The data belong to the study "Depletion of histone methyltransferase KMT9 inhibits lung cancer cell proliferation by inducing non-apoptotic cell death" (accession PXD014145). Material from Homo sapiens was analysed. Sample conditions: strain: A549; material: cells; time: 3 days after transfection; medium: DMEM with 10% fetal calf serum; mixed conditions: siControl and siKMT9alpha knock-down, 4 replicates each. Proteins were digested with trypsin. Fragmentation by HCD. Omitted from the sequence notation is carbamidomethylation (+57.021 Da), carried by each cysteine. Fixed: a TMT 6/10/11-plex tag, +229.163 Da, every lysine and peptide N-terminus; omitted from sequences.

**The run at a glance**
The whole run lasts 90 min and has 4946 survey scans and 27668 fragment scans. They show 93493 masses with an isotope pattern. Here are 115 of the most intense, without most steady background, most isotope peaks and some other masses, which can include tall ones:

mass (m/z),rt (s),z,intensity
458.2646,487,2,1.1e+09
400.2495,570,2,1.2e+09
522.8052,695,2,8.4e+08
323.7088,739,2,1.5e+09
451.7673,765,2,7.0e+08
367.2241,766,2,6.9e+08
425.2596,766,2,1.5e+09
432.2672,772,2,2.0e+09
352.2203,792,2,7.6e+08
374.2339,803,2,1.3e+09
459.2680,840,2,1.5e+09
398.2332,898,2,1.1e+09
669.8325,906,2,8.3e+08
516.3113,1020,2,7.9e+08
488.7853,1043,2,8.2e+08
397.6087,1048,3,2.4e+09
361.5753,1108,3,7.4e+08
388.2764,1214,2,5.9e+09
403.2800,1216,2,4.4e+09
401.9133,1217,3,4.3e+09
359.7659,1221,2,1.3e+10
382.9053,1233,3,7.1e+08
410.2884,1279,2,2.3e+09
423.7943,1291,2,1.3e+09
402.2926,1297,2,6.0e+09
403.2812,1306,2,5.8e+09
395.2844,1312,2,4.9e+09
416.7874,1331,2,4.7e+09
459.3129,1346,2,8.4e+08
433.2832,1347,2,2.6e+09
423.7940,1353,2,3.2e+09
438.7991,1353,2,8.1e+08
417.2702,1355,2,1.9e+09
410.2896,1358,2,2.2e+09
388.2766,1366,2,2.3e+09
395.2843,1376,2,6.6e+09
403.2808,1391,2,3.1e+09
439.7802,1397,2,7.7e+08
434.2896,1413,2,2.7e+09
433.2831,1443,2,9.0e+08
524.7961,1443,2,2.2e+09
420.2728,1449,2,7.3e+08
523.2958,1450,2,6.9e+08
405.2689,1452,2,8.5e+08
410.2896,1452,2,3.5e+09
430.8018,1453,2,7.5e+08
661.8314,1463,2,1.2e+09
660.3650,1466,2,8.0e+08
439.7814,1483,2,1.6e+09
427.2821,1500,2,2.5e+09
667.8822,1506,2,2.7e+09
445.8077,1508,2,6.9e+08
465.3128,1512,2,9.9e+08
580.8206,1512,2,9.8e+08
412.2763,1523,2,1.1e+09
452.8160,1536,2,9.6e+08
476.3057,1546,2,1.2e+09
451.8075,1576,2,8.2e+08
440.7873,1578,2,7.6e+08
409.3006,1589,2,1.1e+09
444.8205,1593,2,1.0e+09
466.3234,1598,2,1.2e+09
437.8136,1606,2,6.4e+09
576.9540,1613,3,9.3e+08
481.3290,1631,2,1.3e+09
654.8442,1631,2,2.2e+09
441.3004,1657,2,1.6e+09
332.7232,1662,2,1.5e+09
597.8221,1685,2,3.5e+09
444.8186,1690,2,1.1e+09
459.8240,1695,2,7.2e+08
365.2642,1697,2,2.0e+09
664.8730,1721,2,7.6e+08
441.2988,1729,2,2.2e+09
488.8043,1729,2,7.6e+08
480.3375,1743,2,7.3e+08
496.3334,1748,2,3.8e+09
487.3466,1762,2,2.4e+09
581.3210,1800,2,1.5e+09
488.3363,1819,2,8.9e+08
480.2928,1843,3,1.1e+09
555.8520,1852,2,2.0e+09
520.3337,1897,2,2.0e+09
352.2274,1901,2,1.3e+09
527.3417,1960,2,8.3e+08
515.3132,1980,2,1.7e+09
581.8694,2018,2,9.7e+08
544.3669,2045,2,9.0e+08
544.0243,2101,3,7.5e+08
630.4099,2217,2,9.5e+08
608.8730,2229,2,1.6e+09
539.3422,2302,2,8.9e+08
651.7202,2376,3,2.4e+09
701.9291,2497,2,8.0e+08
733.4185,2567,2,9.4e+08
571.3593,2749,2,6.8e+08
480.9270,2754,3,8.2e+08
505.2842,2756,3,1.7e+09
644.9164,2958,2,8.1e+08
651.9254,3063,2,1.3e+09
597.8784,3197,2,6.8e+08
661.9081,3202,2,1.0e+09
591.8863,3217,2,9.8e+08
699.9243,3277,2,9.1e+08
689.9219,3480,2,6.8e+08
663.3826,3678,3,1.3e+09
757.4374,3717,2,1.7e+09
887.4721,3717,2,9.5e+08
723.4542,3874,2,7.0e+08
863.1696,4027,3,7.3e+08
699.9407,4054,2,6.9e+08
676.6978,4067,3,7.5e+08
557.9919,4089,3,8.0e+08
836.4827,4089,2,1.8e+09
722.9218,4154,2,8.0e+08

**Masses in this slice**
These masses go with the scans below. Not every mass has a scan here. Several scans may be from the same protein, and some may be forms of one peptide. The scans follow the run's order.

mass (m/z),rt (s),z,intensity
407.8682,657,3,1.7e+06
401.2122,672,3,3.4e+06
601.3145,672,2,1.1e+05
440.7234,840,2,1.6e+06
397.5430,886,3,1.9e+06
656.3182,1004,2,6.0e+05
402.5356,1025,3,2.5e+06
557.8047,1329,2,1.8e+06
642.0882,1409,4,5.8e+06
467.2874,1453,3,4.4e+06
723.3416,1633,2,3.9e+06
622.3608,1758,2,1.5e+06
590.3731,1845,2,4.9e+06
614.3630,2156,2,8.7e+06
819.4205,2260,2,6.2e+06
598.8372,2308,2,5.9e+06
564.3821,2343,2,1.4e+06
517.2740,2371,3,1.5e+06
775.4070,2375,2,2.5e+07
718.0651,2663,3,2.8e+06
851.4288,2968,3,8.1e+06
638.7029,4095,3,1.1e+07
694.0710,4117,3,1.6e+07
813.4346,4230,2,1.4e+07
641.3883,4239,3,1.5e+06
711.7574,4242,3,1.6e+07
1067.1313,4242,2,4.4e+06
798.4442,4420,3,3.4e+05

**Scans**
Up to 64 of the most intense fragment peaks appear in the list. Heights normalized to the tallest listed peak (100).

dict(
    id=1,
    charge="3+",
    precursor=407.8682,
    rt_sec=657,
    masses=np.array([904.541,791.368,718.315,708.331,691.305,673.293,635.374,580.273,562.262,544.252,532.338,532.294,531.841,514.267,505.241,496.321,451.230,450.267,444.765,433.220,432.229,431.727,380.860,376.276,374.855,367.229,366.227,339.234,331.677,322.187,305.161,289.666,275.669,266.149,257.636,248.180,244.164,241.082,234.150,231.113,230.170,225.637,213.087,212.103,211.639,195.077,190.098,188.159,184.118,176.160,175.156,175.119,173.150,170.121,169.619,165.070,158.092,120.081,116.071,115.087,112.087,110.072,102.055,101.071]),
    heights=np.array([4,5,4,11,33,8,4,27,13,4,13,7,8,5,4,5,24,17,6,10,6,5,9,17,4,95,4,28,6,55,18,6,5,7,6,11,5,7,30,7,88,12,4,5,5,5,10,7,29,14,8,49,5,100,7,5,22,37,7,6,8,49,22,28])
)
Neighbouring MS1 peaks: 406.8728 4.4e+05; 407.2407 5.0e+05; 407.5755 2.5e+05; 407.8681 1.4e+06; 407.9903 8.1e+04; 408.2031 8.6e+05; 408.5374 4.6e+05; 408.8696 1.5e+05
Identified fragments: immonium Q (101.071), immonium E (102.055), immonium H (110.072), immonium R-NH3 (112.087), immonium F (120.081), y1-NH3 (158.092), y1 (175.119), b1²⁺ (184.118), whole tag (230.170), b2²⁺ (257.636), y2-NH3 (305.161), y2 (322.187), a1 (339.234), b1 (367.229), y3-H2O (433.220), b2-CH4SO (450.267), y3 (451.230), b2 (514.267), y4-H2O (562.262), y4 (580.273), y5-NH3 (691.305), y5 (708.331), y6-CH4SO (791.368)
Rank 1: HM[Oxidation]QEEFR
Conf.: 99%
From: GPI ethanolamine phosphate transferase 3, catalytic subunit (PIGO, Q8TEQ8)

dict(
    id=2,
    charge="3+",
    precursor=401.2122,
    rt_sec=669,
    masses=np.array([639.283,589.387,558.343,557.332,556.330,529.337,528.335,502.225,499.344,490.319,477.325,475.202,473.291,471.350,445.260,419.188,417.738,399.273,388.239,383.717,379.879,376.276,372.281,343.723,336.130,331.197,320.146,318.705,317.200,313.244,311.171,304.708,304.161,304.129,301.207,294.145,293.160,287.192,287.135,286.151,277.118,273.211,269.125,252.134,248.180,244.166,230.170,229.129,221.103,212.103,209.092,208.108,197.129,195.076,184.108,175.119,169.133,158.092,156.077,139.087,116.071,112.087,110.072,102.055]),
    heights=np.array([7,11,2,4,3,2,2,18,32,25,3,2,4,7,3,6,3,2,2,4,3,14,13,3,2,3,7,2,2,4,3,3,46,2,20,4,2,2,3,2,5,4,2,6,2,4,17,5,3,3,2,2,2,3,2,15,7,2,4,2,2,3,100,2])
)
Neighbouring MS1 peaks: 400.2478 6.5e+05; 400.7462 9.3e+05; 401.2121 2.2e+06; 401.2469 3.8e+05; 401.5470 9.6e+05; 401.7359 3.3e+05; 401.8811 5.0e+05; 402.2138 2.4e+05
Identified fragments: immonium E (102.055), immonium H (110.072), immonium R-NH3 (112.087), y1-NH3 (158.092), y1 (175.119), whole tag (230.170), a1 (273.211), y2-H2O (286.151), y2-NH3 (287.135), b1 (301.207), y2 (304.161), b4²⁺ (318.705), a2 (372.281), precursor-CH4SO³⁺ (379.879), y3 (419.188), a3 (471.350), b3 (499.344), y4-CH4SO (502.225), y5-CH4SO (639.283)
Rank 1: AVVHM[Oxidation]DER
Conf.: 98%
From: ATP-dependent DNA/RNA helicase DHX36 (DHX36, Q9H2U1)

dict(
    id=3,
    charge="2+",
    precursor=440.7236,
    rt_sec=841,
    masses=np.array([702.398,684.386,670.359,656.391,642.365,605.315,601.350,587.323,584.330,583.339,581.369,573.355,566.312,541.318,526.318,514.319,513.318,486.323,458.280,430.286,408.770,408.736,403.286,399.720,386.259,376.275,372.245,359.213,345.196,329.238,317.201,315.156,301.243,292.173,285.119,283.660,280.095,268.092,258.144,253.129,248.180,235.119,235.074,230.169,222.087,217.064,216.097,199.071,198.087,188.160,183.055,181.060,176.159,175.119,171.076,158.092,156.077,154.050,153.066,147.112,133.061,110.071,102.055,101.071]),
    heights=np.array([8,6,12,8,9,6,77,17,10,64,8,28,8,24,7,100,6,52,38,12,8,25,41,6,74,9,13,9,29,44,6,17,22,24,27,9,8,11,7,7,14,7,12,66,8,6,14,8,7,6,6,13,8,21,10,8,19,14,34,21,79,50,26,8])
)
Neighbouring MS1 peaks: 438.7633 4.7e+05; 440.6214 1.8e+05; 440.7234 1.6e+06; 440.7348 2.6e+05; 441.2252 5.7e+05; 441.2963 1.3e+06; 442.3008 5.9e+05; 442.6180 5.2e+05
Identified fragments: none
Rank 1: none found

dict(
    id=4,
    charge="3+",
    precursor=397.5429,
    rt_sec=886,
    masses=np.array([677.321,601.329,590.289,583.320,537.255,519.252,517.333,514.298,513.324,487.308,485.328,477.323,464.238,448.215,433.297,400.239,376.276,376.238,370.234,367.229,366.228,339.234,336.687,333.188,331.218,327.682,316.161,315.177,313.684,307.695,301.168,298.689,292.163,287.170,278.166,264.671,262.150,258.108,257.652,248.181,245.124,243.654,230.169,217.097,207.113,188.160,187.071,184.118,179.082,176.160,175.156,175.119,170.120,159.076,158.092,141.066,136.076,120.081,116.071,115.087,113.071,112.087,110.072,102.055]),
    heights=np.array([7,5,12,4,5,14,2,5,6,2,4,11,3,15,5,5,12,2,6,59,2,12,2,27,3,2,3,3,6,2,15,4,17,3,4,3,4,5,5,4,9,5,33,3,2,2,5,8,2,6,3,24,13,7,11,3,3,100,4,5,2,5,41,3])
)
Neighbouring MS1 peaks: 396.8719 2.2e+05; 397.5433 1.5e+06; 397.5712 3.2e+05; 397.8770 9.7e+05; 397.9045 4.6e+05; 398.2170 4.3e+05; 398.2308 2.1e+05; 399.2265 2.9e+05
Identified fragments: immonium H (110.072), immonium R-NH3 (112.087), immonium F (120.081), int(SA-H2O) (141.066), y1-NH3 (158.092), int(SA) (159.076), y1 (175.119), b1²⁺ (184.118), int(AD) (187.071), whole tag (230.169), y2-NH3 (245.124), b2²⁺ (257.652), int(AAD) (258.108), y2 (262.150), b3-H2O²⁺ (292.163), b3²⁺ (301.168), y3-H2O (315.177), y3-NH3 (316.161), b4-H2O²⁺ (327.682), y3 (333.188), b4²⁺ (336.687), a1 (339.234), b1 (367.229), y4 (448.215), b2 (514.298), y5 (519.252), b3-H2O (583.320), y6 (590.289), b3 (601.329), y7 (677.321)
Rank 1: HFSAADASR
Conf.: 99%
From: Ubiquitin-like protein 4A (UBL4A, P11441)

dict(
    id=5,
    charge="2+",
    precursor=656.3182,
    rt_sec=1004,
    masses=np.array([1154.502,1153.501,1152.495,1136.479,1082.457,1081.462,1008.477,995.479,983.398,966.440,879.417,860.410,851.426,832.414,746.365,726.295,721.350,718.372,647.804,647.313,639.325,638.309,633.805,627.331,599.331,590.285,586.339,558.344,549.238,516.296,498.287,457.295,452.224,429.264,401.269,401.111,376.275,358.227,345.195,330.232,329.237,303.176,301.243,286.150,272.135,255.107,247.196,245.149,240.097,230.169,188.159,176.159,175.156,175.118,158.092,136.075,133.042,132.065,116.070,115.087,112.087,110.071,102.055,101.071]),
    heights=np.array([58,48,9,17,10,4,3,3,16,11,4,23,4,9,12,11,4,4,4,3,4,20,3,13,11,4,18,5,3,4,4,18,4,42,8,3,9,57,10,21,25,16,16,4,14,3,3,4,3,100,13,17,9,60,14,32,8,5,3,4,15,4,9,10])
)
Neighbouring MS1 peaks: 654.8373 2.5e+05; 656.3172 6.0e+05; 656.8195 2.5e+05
Identified fragments: immonium Q (101.071), immonium E (102.055), immonium R-NH3 (112.087), immonium C(cam) (133.042), immonium Y (136.075), y1-NH3 (158.092), y1 (175.118), whole tag (230.169), y2-NH3 (272.135), a1 (301.243), b1 (329.237), y3 (452.224), b2 (457.295), y4-NH3 (549.238), a3 (558.344), b3 (586.339), precursor-H2O²⁺ (647.313), precursor-NH3²⁺ (647.804), a4 (718.372), y5 (726.295), b4 (746.365), a5 (832.414), b5 (860.410), y7 (983.398)
Rank 1: VQECNYNR
Conf.: 99%
From: Plakophilin-4 (PKP4, Q99569)

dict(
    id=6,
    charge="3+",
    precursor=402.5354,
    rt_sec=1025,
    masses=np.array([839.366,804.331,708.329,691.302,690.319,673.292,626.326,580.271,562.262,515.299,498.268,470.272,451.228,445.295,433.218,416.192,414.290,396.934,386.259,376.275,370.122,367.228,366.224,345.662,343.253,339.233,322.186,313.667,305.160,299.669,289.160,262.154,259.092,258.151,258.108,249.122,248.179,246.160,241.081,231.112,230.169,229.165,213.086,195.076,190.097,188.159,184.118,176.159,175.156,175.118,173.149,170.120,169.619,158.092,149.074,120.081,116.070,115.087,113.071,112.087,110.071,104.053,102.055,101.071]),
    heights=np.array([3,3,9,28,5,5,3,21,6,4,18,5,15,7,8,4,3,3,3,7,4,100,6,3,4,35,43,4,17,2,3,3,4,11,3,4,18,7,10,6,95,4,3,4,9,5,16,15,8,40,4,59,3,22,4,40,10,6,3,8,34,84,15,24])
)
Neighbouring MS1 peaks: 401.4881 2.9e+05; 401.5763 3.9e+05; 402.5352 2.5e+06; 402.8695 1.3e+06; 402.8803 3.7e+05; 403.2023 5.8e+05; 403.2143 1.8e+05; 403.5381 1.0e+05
Against scan 1, the neutral mass is about 16.00 Da lighter. The peaks in common include that scan's b1, b1²⁺, y1, y2, y3, y4 and y5. Moved by the same mass: that scan's b2 to 498.268.
Identified fragments: immonium Q (101.071), immonium E (102.055), immonium M (104.053), immonium H (110.071), immonium R-NH3 (112.087), immonium F (120.081), y1-NH3 (158.092), y1 (175.118), b1²⁺ (184.118), whole tag (230.169), int(EE-H2O) (241.081), int(QE) (258.108), int(EE) (259.092), y2-NH3 (305.160), b3²⁺ (313.667), y2 (322.186), a1 (339.233), y5-H2O²⁺ (345.662), b1 (367.228), y3-H2O (433.218), y3 (451.228), a2 (470.272), b2 (498.268), y4-H2O (562.262), y4 (580.271), b3 (626.326), y5-H2O (690.319), y5-NH3 (691.302), y5 (708.329), y6 (839.366)
Rank 1: HMQEEFR
Conf.: 99%
From: GPI ethanolamine phosphate transferase 3, catalytic subunit (PIGO, Q8TEQ8)

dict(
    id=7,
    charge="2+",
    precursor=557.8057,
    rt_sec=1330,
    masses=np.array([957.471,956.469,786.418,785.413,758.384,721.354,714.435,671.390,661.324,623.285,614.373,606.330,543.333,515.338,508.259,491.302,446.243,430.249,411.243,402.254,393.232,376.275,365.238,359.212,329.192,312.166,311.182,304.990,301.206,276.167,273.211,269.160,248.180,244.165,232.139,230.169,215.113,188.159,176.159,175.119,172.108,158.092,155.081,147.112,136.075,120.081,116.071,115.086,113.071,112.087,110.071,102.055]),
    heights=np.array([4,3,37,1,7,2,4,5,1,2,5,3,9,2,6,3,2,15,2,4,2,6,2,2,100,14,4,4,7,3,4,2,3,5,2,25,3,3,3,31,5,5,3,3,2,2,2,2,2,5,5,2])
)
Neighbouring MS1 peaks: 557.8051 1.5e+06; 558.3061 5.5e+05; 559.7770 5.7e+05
Identified fragments: immonium E (102.055), immonium R-NH3 (112.087), int(PG) (155.081), y1-NH3 (158.092), y1 (175.119), y2-NH3 (215.113), whole tag (230.169), y2 (232.139), a1 (273.211), b1 (301.206), y3-H2O (311.182), y3-NH3 (312.166), y3 (329.192), a2 (402.254), b2 (430.249), a3 (515.338), b3 (543.333), b4 (614.373), b5 (671.390), b6 (786.418)
Rank 1: AELAGDPGR
Conf.: 99%
From: Trafficking protein particle complex subunit 14 (TRAPPC14, Q8WVR3)

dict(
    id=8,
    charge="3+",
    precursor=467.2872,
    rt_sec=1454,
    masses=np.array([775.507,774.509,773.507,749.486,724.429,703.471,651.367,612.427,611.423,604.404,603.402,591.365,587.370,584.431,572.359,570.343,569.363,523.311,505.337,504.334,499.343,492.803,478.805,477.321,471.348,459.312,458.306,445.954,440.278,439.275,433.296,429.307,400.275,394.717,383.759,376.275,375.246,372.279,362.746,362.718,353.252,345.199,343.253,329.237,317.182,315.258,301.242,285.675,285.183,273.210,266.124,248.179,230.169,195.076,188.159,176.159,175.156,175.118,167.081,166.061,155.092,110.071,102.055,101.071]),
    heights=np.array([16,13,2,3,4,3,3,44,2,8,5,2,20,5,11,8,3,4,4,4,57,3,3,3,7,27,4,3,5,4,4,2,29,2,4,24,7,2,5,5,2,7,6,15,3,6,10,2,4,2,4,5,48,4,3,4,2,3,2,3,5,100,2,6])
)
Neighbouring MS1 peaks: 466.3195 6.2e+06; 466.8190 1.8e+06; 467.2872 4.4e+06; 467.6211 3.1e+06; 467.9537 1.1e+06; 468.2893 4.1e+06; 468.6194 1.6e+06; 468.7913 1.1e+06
Identified fragments: immonium Q (101.071), immonium H (110.071), whole tag (230.169), int(HQ) (266.124), a1 (301.242), b1 (329.237), y4-CH4SO²⁺ (362.718), a2 (372.279), b5²⁺ (375.246), y1 (376.275), y4²⁺ (394.717), b2 (400.275), b6²⁺ (439.275), precursor-CH4SO³⁺ (445.954), y2-CH4SO (459.312), a3 (471.348), b3 (499.343), y2 (523.311), a4 (584.431), y3-CH4SO (587.370), b4 (612.427), y3 (651.367), y4-CH4SO (724.429), b5 (749.486)
Rank 1: VAVIHQM[Oxidation]K
Conf.: 99%
From: Elongation factor-like GTPase 1 (EFL1, Q7Z2Z2)

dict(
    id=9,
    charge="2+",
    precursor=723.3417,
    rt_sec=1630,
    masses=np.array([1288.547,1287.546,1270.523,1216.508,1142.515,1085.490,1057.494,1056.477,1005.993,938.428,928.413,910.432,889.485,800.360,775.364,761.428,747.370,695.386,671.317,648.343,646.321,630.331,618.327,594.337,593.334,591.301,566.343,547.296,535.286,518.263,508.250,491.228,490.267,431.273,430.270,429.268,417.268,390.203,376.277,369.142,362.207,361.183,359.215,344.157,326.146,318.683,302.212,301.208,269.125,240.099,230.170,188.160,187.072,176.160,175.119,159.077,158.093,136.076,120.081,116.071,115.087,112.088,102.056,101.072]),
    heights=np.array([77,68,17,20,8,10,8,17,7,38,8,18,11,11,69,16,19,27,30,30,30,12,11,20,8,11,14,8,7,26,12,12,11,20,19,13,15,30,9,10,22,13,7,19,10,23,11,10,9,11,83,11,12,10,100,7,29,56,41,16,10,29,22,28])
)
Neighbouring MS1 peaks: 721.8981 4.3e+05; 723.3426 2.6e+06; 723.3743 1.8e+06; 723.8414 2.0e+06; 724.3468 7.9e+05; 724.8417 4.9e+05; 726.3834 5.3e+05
Identified fragments: immonium Q (101.072), immonium E (102.056), immonium R-NH3 (112.088), immonium F (120.081), immonium Y (136.076), y1-NH3 (158.093), int(GE-CO) (159.077), y1 (175.119), int(GE) (187.072), whole tag (230.170), y3-NH3 (344.157), y3 (361.183), a1 (362.207), b1 (390.203), a2 (490.267), y4-NH3 (491.228), y4 (508.250), b2 (518.263), a3 (618.327), b3 (646.321), y5 (671.317), a4 (747.370), b4 (775.364), y6 (800.360), a5 (910.432), y7 (928.413), b5 (938.428), y8 (1056.477), a6 (1057.494), b6 (1085.490), b7 (1142.515)
Rank 1: CQQEYFGER
Conf.: 90%
From: Amphiregulin (AREG, P15514)

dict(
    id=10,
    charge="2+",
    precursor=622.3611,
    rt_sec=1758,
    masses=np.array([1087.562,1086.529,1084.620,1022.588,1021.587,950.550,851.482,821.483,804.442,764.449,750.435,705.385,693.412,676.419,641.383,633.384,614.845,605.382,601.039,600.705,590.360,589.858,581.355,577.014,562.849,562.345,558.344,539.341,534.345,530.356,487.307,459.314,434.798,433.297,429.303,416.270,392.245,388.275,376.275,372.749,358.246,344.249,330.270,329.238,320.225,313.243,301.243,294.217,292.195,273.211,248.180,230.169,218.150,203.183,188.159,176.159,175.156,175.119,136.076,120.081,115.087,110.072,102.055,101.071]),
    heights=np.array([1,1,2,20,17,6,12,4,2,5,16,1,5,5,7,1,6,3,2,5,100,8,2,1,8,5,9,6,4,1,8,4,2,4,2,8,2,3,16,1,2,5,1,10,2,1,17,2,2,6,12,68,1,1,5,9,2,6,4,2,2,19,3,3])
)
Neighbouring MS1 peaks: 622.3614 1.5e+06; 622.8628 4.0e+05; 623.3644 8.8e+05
Identified fragments: immonium Y (136.076), whole tag (230.169), a1 (301.243), b1 (329.238), y1 (376.275), a2 (388.275), b2 (416.270), a3 (459.314), b3 (487.307), y2 (539.341), b4 (558.344), precursor-CH4SO²⁺ (590.360), b5-CH4SO (641.383), y4-CH4SO (693.412), b5 (705.385), y5-CH4SO (764.449), b6-CH4SO (804.442), y6-CH4SO (851.482)
Rank 1: VSAAM[Oxidation]YK
Conf.: 99%
From: Cytoplasmic FMR1-interacting protein 1 (CYFIP1, Q7L576)

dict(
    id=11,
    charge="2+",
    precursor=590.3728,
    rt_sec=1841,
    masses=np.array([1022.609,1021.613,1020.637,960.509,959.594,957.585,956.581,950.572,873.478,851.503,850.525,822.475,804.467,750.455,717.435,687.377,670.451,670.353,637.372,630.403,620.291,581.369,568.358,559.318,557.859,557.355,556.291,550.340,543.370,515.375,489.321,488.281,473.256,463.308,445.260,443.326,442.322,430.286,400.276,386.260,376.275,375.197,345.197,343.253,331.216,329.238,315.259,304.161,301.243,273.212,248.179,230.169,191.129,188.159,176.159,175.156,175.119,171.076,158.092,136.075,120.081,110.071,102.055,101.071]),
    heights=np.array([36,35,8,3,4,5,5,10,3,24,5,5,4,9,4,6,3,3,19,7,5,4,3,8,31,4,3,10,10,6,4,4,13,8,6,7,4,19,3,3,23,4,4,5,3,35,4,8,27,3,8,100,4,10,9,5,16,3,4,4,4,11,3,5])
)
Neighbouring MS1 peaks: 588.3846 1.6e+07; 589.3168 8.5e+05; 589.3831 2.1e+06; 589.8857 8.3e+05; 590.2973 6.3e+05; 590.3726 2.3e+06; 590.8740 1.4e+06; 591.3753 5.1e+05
Identified fragments: whole tag (230.169), a1 (301.243), b1 (329.238), y1 (376.275), b2 (430.286), y2 (463.308), a3 (515.375), b3 (543.370), y3 (550.340), precursor-H2O²⁺ (581.369), b4 (630.403), y4 (637.372), b5 (717.435), y5 (750.455), b6 (804.467), y6 (851.503)
Rank 1: VTLSSSK
Conf.: 99%
From: WASH complex subunit 2A (WASHC2A, Q641Q2)

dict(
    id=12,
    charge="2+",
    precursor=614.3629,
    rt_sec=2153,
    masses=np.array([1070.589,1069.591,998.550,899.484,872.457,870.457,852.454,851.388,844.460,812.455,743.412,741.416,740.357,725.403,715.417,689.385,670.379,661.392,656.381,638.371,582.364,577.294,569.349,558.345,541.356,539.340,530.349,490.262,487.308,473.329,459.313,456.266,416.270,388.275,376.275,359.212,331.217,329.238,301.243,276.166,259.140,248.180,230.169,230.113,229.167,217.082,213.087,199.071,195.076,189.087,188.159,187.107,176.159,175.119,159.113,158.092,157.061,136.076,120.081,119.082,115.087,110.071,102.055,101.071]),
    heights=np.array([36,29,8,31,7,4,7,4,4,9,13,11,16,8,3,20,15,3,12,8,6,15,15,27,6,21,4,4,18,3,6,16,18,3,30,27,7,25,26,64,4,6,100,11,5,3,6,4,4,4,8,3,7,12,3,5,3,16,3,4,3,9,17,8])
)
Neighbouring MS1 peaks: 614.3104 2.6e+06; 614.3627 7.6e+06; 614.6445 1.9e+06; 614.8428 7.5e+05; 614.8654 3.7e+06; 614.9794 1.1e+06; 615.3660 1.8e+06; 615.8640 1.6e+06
Against scan 10, this peptide measures about 16.00 Da lighter. The peaks in common include that scan's b1, b2, b3, b4, y1 and y2. Shifted by that mass: scan 10's b5 to 689.385.
Identified fragments: immonium Y (136.076), int(SAA) (230.113), whole tag (230.169), a1 (301.243), b1 (329.238), y1 (376.275), a2 (388.275), b2 (416.270), a3 (459.313), b3 (487.308), a4 (530.349), y2 (539.340), b4 (558.345), a5 (661.392), y3 (670.379), b5 (689.385), y4 (741.416), y5 (812.455), b6 (852.454), y6 (899.484)
Rank 1: VSAAMYK
Conf.: 99%
From: Cytoplasmic FMR1-interacting protein 1 (CYFIP1, Q7L576)
Probable co-eluting peptide: EPLSSETQYSVDTR (3+, m/z 614.31): y1 (175.119), y2 (276.166), b2 (456.266), y4 (490.262), b3 (569.349), y5 (577.294), b4 (656.381), y6 (740.357), b5 (743.412), b6 (872.457)

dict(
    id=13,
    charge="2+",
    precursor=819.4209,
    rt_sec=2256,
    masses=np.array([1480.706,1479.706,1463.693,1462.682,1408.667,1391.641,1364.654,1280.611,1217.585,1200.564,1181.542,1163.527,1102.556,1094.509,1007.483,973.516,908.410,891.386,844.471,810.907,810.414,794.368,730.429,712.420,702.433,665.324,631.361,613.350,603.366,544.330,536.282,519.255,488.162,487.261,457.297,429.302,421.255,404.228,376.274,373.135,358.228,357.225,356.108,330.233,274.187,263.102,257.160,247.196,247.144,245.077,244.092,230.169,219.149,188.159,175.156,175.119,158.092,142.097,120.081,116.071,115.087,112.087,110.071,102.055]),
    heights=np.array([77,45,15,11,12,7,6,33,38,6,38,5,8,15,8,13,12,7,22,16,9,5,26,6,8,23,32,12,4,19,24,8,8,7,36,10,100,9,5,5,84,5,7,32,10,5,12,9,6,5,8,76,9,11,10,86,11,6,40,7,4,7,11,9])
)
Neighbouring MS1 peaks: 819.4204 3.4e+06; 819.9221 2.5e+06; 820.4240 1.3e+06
Identified fragments: immonium E (102.055), immonium R-NH3 (112.087), immonium F (120.081), y1-NH3 (158.092), y1 (175.119), int(FV-CO) (219.149), whole tag (230.169), int(NE) (244.092), int(ED) (245.077), int(FV) (247.144), y2-NH3 (257.160), int(DF) (263.102), y2 (274.187), a1 (330.233), b1 (358.228), int(NEE) (373.135), y3-NH3 (404.228), y3 (421.255), a2 (429.302), b2 (457.297), int(NEED) (488.162), y4-NH3 (519.255), y4 (536.282), b3 (544.330), a4 (603.366), b4-H2O (613.350), b4 (631.361), y5 (665.324), a5 (702.433), b5-H2O (712.420), b5 (730.429), y6 (794.368), precursor-H2O²⁺ (810.414), precursor-NH3²⁺ (810.907), b6 (844.471), y7-NH3 (891.386), y7 (908.410), b7 (973.516), y8 (1007.483), y9 (1094.509), b8 (1102.556), y10-H2O (1163.527), y10 (1181.542), b9-NH3 (1200.564), b9 (1217.585), y11 (1280.611), b10 (1364.654)
Rank 1: QVSSVNEEDFVR
Conf.: 99%
From: Interleukin-6 receptor subunit beta (IL6ST, P40189)

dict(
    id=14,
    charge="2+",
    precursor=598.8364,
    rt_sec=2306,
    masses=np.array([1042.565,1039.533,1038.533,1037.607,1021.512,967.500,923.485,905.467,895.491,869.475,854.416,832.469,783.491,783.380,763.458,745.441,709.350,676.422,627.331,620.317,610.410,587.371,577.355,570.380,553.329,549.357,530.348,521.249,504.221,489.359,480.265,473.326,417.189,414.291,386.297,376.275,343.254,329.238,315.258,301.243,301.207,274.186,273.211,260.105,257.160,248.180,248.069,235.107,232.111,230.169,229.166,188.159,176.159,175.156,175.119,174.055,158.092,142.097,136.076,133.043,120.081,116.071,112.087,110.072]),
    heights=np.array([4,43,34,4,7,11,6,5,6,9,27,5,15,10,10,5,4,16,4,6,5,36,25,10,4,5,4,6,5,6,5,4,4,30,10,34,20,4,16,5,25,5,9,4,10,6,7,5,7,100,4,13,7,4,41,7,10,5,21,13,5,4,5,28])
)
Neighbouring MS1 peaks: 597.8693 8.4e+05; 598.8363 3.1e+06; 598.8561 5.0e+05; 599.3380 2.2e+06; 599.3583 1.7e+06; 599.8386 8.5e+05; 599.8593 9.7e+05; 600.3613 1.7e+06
Identified fragments: immonium R-NH3 (112.087), immonium C(cam) (133.043), immonium Y (136.076), y1-NH3 (158.092), y1 (175.119), whole tag (230.169), y2-NH3 (257.160), y2 (274.186), a1 (315.258), b1 (343.254), a2 (386.297), b2 (414.291), y3-NH3 (417.189), y4-NH3 (504.221), y4 (521.249), a3 (549.357), b3 (577.355), y5 (620.317), b4 (676.422), b5-H2O (745.441), b5 (763.458), y6 (783.380), y7 (854.416), a6 (895.491), b6-H2O (905.467), b6 (923.485)
Rank 1: LAYVSCVR
Conf.: 99%
From: Patatin-like phospholipase domain-containing protein 6 (PNPLA6, Q8IY17)

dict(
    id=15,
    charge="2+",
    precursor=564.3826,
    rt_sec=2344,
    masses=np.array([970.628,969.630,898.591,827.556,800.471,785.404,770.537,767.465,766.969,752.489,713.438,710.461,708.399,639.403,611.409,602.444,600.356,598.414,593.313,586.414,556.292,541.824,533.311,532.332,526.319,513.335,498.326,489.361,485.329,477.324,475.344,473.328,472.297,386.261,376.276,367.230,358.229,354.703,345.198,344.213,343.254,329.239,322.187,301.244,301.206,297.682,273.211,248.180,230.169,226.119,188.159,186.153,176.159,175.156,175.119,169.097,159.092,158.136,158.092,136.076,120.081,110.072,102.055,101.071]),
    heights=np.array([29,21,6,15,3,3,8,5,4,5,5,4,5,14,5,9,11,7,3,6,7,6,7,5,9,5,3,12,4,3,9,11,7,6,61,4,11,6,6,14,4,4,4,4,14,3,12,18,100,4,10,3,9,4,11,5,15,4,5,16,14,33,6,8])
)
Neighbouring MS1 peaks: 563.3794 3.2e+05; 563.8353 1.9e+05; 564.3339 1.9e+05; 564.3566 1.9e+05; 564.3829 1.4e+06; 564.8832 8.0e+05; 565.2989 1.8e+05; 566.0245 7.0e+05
Identified fragments: int(GPA) (226.119), whole tag (230.169), a1 (273.211), b1 (301.206), b2 (358.229), y1 (376.276), y2 (489.361), a4 (498.326), b4 (526.319), y3 (602.444), a5 (611.409), b5 (639.403), b6 (752.489), y5 (770.537), y6 (827.556)
Rank 1: AGPALLK
Conf.: 99%
From: F-box/WD repeat-containing protein 9 (FBXW9, Q5XUX1)

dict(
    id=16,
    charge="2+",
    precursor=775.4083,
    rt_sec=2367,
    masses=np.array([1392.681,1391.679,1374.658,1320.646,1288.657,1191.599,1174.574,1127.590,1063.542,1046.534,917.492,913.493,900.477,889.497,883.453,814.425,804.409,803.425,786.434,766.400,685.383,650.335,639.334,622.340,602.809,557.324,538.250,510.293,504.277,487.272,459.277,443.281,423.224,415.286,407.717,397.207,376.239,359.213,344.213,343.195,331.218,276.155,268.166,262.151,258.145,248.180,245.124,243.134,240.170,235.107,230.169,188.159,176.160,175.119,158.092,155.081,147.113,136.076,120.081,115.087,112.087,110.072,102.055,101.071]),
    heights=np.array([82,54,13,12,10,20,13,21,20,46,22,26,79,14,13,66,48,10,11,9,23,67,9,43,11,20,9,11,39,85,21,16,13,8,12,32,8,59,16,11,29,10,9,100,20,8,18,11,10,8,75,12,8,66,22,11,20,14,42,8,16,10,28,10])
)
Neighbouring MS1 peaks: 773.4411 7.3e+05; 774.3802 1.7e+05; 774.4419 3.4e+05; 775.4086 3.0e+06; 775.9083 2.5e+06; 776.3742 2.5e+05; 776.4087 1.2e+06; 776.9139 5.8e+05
Identified fragments: immonium Q (101.071), immonium E (102.055), immonium R-NH3 (112.087), immonium Y (136.076), int(PG) (155.081), y1-NH3 (158.092), y1 (175.119), whole tag (230.169), int(IE) (243.134), y2-NH3 (245.124), y2 (262.151), int(PGI) (268.166), a1 (331.218), b1 (359.213), int(PGIE) (397.207), a2 (459.277), b2 (487.272), y4 (504.277), int(PGIEI) (510.293), a3 (622.340), int(PGIEIE) (639.334), b3 (650.335), precursor-H2O²⁺ (766.400), y7 (803.425), b5 (804.409), y8-NH3 (883.453), a6 (889.497), y8 (900.477), b6 (917.492), b7 (1046.534), y9 (1063.542), y10-NH3 (1174.574), y10 (1191.599), b9 (1288.657)
Rank 1: EQYPGIEIESR
Conf.: 99%
From: Migration and invasion enhancer 1 (MIEN1, Q9BRT3)

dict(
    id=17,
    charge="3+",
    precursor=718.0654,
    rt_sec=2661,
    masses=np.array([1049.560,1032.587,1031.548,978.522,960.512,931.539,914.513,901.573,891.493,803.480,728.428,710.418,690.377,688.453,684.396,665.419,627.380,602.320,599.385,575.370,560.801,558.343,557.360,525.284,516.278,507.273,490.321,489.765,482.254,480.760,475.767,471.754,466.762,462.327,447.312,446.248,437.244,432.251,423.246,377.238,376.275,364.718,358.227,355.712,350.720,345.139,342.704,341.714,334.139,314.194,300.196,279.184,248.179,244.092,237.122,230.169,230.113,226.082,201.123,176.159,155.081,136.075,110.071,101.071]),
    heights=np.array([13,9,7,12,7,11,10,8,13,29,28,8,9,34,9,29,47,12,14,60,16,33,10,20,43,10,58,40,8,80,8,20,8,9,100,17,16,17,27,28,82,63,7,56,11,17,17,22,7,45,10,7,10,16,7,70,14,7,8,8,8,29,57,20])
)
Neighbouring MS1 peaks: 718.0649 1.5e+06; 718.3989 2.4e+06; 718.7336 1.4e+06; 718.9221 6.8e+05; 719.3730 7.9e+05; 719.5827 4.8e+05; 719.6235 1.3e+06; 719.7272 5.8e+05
Identified fragments: immonium Q (101.071), immonium H (110.071), immonium Y (136.075), int(TQ) (230.113), whole tag (230.169), int(QD) (244.092), b3²⁺ (314.194), int(TQD) (345.139), b4-H2O²⁺ (355.712), b4²⁺ (364.718), y1 (376.275), b1 (377.238), b5-H2O²⁺ (437.244), b5²⁺ (446.248), y2 (447.312), a2 (462.327), b6-H2O²⁺ (480.760), b6²⁺ (489.765), b2 (490.321), b7-H2O²⁺ (516.278), b7²⁺ (525.284), y3-H2O (557.360), y3-NH3 (558.343), b8²⁺ (560.801), y3 (575.370), a3 (599.385), b9-H2O²⁺ (602.320), b3 (627.380), y4 (688.453), b4-H2O (710.418), b4 (728.428), y5 (803.480), b5 (891.493), y6-NH3 (914.513), y6 (931.539), b6-H2O (960.512), b6 (978.522), b7-H2O (1031.548), y7 (1032.587), b7 (1049.560)
Rank 1: FLHTYSAATQDLQAK
Conf.: 99%
From: GPI ethanolamine phosphate transferase 3, catalytic subunit (PIGO, Q8TEQ8)

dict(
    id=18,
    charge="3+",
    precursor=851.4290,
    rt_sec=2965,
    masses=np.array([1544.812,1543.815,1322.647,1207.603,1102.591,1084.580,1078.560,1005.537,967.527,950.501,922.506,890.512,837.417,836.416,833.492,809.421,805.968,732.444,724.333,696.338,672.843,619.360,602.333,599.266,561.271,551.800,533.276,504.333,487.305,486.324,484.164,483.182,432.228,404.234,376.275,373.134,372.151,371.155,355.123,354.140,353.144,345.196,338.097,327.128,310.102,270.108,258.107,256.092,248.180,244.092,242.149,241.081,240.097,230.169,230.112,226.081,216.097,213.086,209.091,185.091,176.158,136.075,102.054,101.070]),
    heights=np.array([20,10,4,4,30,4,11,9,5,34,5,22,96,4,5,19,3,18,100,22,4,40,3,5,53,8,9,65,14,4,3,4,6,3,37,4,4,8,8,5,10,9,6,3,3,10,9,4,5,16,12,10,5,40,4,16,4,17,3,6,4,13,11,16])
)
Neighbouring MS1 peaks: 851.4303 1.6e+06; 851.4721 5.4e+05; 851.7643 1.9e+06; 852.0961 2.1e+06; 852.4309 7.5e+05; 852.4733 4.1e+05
Identified fragments: immonium Q (101.070), immonium E (102.054), immonium Y (136.075), int(PD-CO) (185.091), int(PD) (213.086), int(EN-CO) (216.097), int(EN-H2O) (226.081), int(QE-CO) (230.112), whole tag (230.169), int(QE-H2O) (240.097), int(LQ) (242.149), int(EN) (244.092), int(QE) (258.107), int(PDG) (270.108), b1 (345.196), int(QEN-H2O) (354.140), int(ENE-H2O) (355.123), int(PDGT) (371.155), int(QEN) (372.151), int(ENE) (373.134), y1 (376.275), a2 (404.234), b2 (432.228), y2-H2O (486.324), y2-NH3 (487.305), y2 (504.333), a3 (533.276), y8²⁺ (551.800), b3 (561.271), int(PDGTLD) (599.266), y3-NH3 (602.333), y3 (619.360), a4 (696.338), b4 (724.333), y4 (732.444), a5 (809.421), y5 (833.492), b5 (837.417), y6 (890.512), a6 (922.506), b6 (950.501), y7 (1005.537), b7 (1078.560), y8-H2O (1084.580), y8 (1102.591), b8 (1207.603)
Rank 1: DSEYLLQENEPDGTLDQK
Conf.: 99%
From: ATP-dependent DNA/RNA helicase DHX36 (DHX36, Q9H2U1)

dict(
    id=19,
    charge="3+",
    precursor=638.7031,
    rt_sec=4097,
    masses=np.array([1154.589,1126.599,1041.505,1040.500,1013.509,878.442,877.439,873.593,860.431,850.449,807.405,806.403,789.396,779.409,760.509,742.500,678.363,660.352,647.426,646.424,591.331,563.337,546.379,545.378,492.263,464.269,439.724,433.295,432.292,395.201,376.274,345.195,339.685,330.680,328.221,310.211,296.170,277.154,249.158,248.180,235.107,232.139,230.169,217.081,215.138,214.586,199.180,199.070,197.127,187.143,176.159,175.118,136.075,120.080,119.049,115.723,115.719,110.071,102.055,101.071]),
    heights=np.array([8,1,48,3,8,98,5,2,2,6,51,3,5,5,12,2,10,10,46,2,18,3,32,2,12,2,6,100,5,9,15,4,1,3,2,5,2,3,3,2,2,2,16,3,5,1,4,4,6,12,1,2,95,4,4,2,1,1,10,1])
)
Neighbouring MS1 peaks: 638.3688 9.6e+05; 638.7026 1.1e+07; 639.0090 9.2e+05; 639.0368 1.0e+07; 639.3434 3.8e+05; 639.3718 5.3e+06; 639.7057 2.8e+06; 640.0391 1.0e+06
Identified fragments: immonium E (102.055), immonium F (120.080), immonium Y (136.075), int(IT-CO) (187.143), int(IT-H2O) (197.127), int(SE-H2O) (199.070), int(IT) (215.138), int(SE) (217.081), whole tag (230.169), int(AY) (235.107), int(YL-CO) (249.158), int(YL) (277.154), int(LIT-H2O) (310.211), int(LIT) (328.221), b1 (345.195), y1 (376.274), y2 (433.295), a2 (464.269), b2 (492.263), y3 (546.379), a3 (563.337), b3 (591.331), y4 (647.426), b4-H2O (660.352), b4 (678.363), y5-H2O (742.500), y5 (760.509), a5 (779.409), b5-H2O (789.396), b5 (807.405), a6 (850.449), b6-H2O (860.431), y6 (873.593), b6 (878.442), a7 (1013.509), b7 (1041.505), a8 (1126.599), b8 (1154.589)
Rank 1: DFVSEAYLITLGK
Conf.: 70%
Competing matches: DFVSEAYLLTLGK, probability 25%
From: Cytoplasmic FMR1-interacting protein 1 (CYFIP1, Q7L576) (or a close relative)

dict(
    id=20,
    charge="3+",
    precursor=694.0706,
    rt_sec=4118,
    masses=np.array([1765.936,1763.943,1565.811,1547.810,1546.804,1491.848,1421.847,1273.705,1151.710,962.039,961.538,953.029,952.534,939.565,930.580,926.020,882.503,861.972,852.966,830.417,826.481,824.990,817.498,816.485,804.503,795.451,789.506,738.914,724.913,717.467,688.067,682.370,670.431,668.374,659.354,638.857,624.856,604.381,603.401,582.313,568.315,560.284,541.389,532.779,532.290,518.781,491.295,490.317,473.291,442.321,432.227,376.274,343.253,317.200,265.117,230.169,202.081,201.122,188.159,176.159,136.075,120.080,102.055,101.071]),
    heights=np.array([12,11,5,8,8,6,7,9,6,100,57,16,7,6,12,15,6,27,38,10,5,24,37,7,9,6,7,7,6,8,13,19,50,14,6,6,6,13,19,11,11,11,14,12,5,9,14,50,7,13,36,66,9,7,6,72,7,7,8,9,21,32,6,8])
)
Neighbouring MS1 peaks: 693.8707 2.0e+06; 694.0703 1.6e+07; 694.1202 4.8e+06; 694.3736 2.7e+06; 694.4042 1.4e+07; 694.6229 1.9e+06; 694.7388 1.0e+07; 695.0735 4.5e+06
Identified fragments: none
Rank 1: unassigned

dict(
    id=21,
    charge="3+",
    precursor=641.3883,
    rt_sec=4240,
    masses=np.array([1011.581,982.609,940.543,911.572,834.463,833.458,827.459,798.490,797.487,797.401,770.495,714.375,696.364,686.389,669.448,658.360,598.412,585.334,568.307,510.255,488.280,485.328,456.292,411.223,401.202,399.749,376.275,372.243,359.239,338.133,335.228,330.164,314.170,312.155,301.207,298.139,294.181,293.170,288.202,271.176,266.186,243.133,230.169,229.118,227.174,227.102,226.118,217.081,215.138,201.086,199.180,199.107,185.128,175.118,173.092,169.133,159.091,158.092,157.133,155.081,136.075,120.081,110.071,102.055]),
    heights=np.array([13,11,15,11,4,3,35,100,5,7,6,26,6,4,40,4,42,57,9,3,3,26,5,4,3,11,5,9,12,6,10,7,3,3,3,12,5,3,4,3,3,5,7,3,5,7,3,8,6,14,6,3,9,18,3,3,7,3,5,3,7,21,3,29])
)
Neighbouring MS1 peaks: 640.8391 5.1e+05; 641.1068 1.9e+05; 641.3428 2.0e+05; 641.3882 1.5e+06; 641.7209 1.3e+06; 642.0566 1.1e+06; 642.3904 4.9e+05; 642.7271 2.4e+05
Identified fragments: immonium E (102.055), int(AL-CO) (157.133), y1-NH3 (158.092), int(AE-CO) (173.092), y1 (175.118), int(AL) (185.128), int(EP-CO) (199.107), int(LL-CO) (199.180), int(AE) (201.086), int(EL-CO) (215.138), int(EP) (227.102), int(LL) (227.174), whole tag (230.169), int(EL) (243.133), y2-NH3 (271.176), y2 (288.202), y5²⁺ (293.170), int(PEA) (298.139), b1 (301.207), int(LAE) (314.170), y3 (359.239), b2 (372.243), int(PEAL) (411.223), b3 (485.328), y4 (488.280), y5-NH3 (568.307), y5 (585.334), b4 (598.412), b5 (669.448), y6-H2O (696.364), y6 (714.375), a6 (770.495), b6 (798.490), y7 (827.459), b7 (911.572), y8 (940.543), b8 (982.609), y9 (1011.581)
Rank 1: AALLAELALLEPEALR
Conf.: 99%
From: UDP-N-acetylhexosamine pyrophosphorylase-like protein 1 (UAP1L1, Q3KQV9)

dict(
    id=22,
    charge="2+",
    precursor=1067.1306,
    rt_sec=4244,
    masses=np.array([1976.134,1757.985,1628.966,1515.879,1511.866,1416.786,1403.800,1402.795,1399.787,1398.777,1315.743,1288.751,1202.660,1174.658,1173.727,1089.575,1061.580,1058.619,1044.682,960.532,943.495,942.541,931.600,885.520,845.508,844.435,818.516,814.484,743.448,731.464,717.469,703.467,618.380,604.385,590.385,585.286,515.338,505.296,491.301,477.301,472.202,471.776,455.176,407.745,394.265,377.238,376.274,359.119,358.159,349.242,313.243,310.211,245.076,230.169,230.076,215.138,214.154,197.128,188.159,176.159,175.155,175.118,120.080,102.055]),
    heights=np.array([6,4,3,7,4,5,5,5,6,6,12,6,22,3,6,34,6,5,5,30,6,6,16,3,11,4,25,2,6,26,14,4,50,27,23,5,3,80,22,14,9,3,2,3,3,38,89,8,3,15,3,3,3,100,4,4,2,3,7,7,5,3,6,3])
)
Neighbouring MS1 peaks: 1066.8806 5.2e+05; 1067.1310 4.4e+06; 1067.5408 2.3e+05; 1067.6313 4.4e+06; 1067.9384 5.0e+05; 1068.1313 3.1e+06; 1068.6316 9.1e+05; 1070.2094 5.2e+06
Identified fragments: immonium E (102.055), immonium F (120.080), int(IT-H2O) (197.128), int(IT) (215.138), int(ND) (230.076), whole tag (230.169), int(DE) (245.076), a1 (349.242), int(DEI) (358.159), int(NDE) (359.119), y1 (376.274), b1 (377.238), int(LNDE) (472.202), a2 (477.301), y2 (491.301), b2 (505.296), a3 (590.385), y3 (604.385), b3 (618.380), a4 (703.467), y4 (717.469), b4 (731.464), y5 (818.516), b5 (845.508), y6 (931.600), b6 (960.532), y7 (1044.682), precursor-NH3²⁺ (1058.619), a7 (1061.580), b7 (1089.575), y8 (1173.727), a8 (1174.658), b8 (1202.660), y9 (1288.751), b9 (1315.743), b10-H2O (1398.777), b10-H2O iso1 (1399.787), y10 (1402.795), y10 iso1 (1403.800), b10 (1416.786), b11-H2O (1511.866), y11 (1515.879), y12 (1628.966), b13 (1757.985)
Rank 1: FQILNDEIITILDK
Conf.: 99%
From: Cytoplasmic FMR1-interacting protein 1 (CYFIP1, Q7L576)

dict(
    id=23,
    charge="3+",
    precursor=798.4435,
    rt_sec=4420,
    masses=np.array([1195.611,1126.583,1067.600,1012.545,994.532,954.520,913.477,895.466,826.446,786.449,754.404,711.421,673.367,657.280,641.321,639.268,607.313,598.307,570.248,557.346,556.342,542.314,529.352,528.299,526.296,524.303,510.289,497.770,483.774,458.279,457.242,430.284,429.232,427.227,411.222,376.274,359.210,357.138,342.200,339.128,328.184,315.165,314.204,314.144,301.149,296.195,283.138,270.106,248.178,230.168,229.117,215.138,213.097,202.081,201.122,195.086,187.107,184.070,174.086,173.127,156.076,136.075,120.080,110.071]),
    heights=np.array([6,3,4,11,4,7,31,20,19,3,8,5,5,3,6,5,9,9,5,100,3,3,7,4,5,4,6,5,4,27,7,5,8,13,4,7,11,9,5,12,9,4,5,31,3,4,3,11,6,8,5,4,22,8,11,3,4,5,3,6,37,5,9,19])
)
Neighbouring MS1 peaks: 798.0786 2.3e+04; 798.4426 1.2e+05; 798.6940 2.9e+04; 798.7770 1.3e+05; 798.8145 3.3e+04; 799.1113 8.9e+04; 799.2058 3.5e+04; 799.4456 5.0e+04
Identified fragments: immonium H (110.071), y1 (156.076), int(SL-CO) (173.127), int(NS-CO) (174.086), int(NS-H2O) (184.070), int(SV) (187.107), y2-H2O (195.086), int(SL) (201.122), int(NS) (202.081), y2 (213.097), int(IT) (215.138), int(LD) (229.117), whole tag (230.168), int(PGD) (270.106), int(SVN-H2O) (283.138), int(VVP) (296.195), int(SVN) (301.149), y3 (314.144), int(SLL) (314.204), int(NSL) (315.165), int(LDV) (328.184), int(ILD) (342.200), int(PGDS) (357.138), b1 (359.210), y4 (427.227), int(SILD) (429.232), a2 (430.284), b2 (458.279), y5 (526.296), a3 (529.352), b3 (557.346), int(PGDSVN) (570.248), y6 (641.321), b5 (711.421), y7 (754.404), b6 (826.446), b7-H2O (895.466), b7 (913.477), y9 (954.520), b8-H2O (994.532), b8 (1012.545), y10 (1067.600), b9 (1126.583), b10-H2O (1195.611)
Rank 1: EVVPGDSVNSLLSILDVITGH
Conf.: 99%
From: Patatin-like phospholipase domain-containing protein 6 (PNPLA6, Q8IY17)

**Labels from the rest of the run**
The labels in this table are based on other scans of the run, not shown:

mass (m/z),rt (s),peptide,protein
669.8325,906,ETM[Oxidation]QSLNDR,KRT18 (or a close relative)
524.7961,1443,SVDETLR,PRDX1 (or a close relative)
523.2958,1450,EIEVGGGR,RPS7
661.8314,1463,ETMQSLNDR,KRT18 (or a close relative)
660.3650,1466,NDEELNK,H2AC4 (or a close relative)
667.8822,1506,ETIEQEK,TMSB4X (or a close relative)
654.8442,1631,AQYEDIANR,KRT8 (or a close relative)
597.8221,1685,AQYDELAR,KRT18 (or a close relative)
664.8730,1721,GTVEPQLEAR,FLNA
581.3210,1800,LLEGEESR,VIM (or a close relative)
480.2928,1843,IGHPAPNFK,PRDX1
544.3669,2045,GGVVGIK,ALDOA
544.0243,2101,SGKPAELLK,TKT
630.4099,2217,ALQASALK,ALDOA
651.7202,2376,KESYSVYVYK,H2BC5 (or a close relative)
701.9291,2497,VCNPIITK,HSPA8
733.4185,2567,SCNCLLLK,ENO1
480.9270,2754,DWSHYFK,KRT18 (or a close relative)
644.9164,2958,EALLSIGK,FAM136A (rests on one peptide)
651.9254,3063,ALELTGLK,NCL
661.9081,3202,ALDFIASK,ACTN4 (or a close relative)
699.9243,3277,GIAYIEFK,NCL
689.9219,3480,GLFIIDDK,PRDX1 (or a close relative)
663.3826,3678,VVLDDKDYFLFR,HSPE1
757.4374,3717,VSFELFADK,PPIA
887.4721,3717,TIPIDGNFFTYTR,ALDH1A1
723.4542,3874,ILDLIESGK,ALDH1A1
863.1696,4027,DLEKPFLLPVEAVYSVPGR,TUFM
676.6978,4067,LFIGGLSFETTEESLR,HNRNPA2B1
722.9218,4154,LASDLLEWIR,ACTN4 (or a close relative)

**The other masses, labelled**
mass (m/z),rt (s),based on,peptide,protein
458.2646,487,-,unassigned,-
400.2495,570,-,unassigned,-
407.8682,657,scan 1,HM[Oxidation]QEEFR,PIGO
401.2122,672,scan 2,AVVHM[Oxidation]DER,DHX36
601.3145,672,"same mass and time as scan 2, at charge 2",AVVHM[Oxidation]DER,DHX36
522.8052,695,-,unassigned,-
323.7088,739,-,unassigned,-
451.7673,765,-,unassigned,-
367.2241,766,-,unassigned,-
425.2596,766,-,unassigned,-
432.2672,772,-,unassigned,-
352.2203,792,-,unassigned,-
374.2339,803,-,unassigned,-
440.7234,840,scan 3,unassigned,-
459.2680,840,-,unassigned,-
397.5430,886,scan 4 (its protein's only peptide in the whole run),HFSAADASR,UBL4A (rests on one peptide)
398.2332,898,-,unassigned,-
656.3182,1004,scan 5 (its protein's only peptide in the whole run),VQECNYNR,PKP4 (rests on one peptide)
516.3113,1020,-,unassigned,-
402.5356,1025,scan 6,HMQEEFR,PIGO
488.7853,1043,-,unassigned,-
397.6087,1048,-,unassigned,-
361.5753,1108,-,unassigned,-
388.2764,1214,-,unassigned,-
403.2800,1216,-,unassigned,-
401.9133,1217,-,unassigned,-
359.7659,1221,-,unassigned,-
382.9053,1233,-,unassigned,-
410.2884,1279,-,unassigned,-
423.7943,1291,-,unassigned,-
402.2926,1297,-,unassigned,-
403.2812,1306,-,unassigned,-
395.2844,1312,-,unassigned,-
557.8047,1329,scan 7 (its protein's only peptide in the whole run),AELAGDPGR,TRAPPC14 (rests on one peptide)
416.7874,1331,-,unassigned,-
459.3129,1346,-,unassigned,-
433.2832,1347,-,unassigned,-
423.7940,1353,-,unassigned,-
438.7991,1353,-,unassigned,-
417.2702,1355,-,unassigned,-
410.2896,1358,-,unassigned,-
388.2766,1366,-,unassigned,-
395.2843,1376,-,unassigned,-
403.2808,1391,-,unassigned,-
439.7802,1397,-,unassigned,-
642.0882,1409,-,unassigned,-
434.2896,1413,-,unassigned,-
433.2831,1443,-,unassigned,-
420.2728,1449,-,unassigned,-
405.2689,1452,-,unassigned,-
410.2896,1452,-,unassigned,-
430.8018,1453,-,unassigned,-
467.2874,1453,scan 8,VAVIHQM[Oxidation]K,EFL1
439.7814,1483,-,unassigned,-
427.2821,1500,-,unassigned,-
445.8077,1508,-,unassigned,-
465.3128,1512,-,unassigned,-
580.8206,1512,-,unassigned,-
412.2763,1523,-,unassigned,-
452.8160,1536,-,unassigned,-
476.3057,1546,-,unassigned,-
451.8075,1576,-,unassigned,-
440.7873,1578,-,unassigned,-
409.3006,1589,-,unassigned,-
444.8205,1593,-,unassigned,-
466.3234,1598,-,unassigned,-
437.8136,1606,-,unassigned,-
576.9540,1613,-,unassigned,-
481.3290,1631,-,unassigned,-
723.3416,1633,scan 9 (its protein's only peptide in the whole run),CQQEYFGER,AREG (rests on one peptide)
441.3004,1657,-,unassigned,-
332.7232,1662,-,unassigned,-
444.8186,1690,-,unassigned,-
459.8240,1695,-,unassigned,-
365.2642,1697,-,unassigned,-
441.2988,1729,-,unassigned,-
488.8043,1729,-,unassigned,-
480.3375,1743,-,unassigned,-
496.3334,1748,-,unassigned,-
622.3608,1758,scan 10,VSAAM[Oxidation]YK,CYFIP1
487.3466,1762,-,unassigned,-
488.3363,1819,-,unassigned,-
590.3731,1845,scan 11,VTLSSSK,WASHC2A
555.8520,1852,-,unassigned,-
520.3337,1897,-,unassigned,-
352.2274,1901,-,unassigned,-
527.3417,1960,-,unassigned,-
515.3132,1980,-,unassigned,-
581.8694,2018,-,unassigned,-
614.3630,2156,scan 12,VSAAMYK,CYFIP1
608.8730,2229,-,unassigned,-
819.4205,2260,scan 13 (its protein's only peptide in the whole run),QVSSVNEEDFVR,IL6ST (rests on one peptide)
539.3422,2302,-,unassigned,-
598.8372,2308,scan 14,LAYVSCVR,PNPLA6
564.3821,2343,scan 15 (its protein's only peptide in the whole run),AGPALLK,FBXW9 (rests on one peptide)
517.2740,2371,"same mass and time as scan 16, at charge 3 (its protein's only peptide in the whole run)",EQYPGIEIESR,MIEN1 (rests on one peptide)
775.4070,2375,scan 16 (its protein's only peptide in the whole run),EQYPGIEIESR,MIEN1 (rests on one peptide)
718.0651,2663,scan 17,FLHTYSAATQDLQAK,PIGO
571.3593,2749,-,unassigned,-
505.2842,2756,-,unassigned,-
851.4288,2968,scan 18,DSEYLLQENEPDGTLDQK,DHX36
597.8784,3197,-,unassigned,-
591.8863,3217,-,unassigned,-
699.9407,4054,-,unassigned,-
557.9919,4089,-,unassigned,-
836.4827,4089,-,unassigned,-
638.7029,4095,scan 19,DFVSEAYLITLGK (I or L uncertain),CYFIP1 (or a close relative)
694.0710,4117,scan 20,unassigned,-
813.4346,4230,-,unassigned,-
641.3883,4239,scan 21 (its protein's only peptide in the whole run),AALLAELALLEPEALR,UAP1L1 (rests on one peptide)
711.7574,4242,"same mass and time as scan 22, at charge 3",FQILNDEIITILDK,CYFIP1
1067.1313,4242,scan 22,FQILNDEIITILDK,CYFIP1
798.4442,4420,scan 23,EVVPGDSVNSLLSILDVITGH,PNPLA6

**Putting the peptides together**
- Scans 1, 6 and 17: 2 peptides of GPI ethanolamine phosphate transferase 3, catalytic subunit (PIGO, Q8TEQ8). These scans cover residues 377-391 and 803-809 of its 1089 residues.
- Scans 2 and 18: 2 peptides of ATP-dependent DNA/RNA helicase DHX36 (DHX36, Q9H2U1). These scans cover residues 83-90 and 166-183 of its 1008 residues.
- Scans 10, 12, 19 and 22: 3 peptides of Cytoplasmic FMR1-interacting protein 1 (CYFIP1, Q7L576). These scans cover residues 151-163, 772-778 and 1211-1224 of its 1253 residues. 1 of the peptides could also come from a close relative.
- Scans 14 and 23: 2 peptides of Patatin-like phospholipase domain-containing protein 6 (PNPLA6, Q8IY17). These scans cover residues 256-276 and 1203-1210 of its 1375 residues.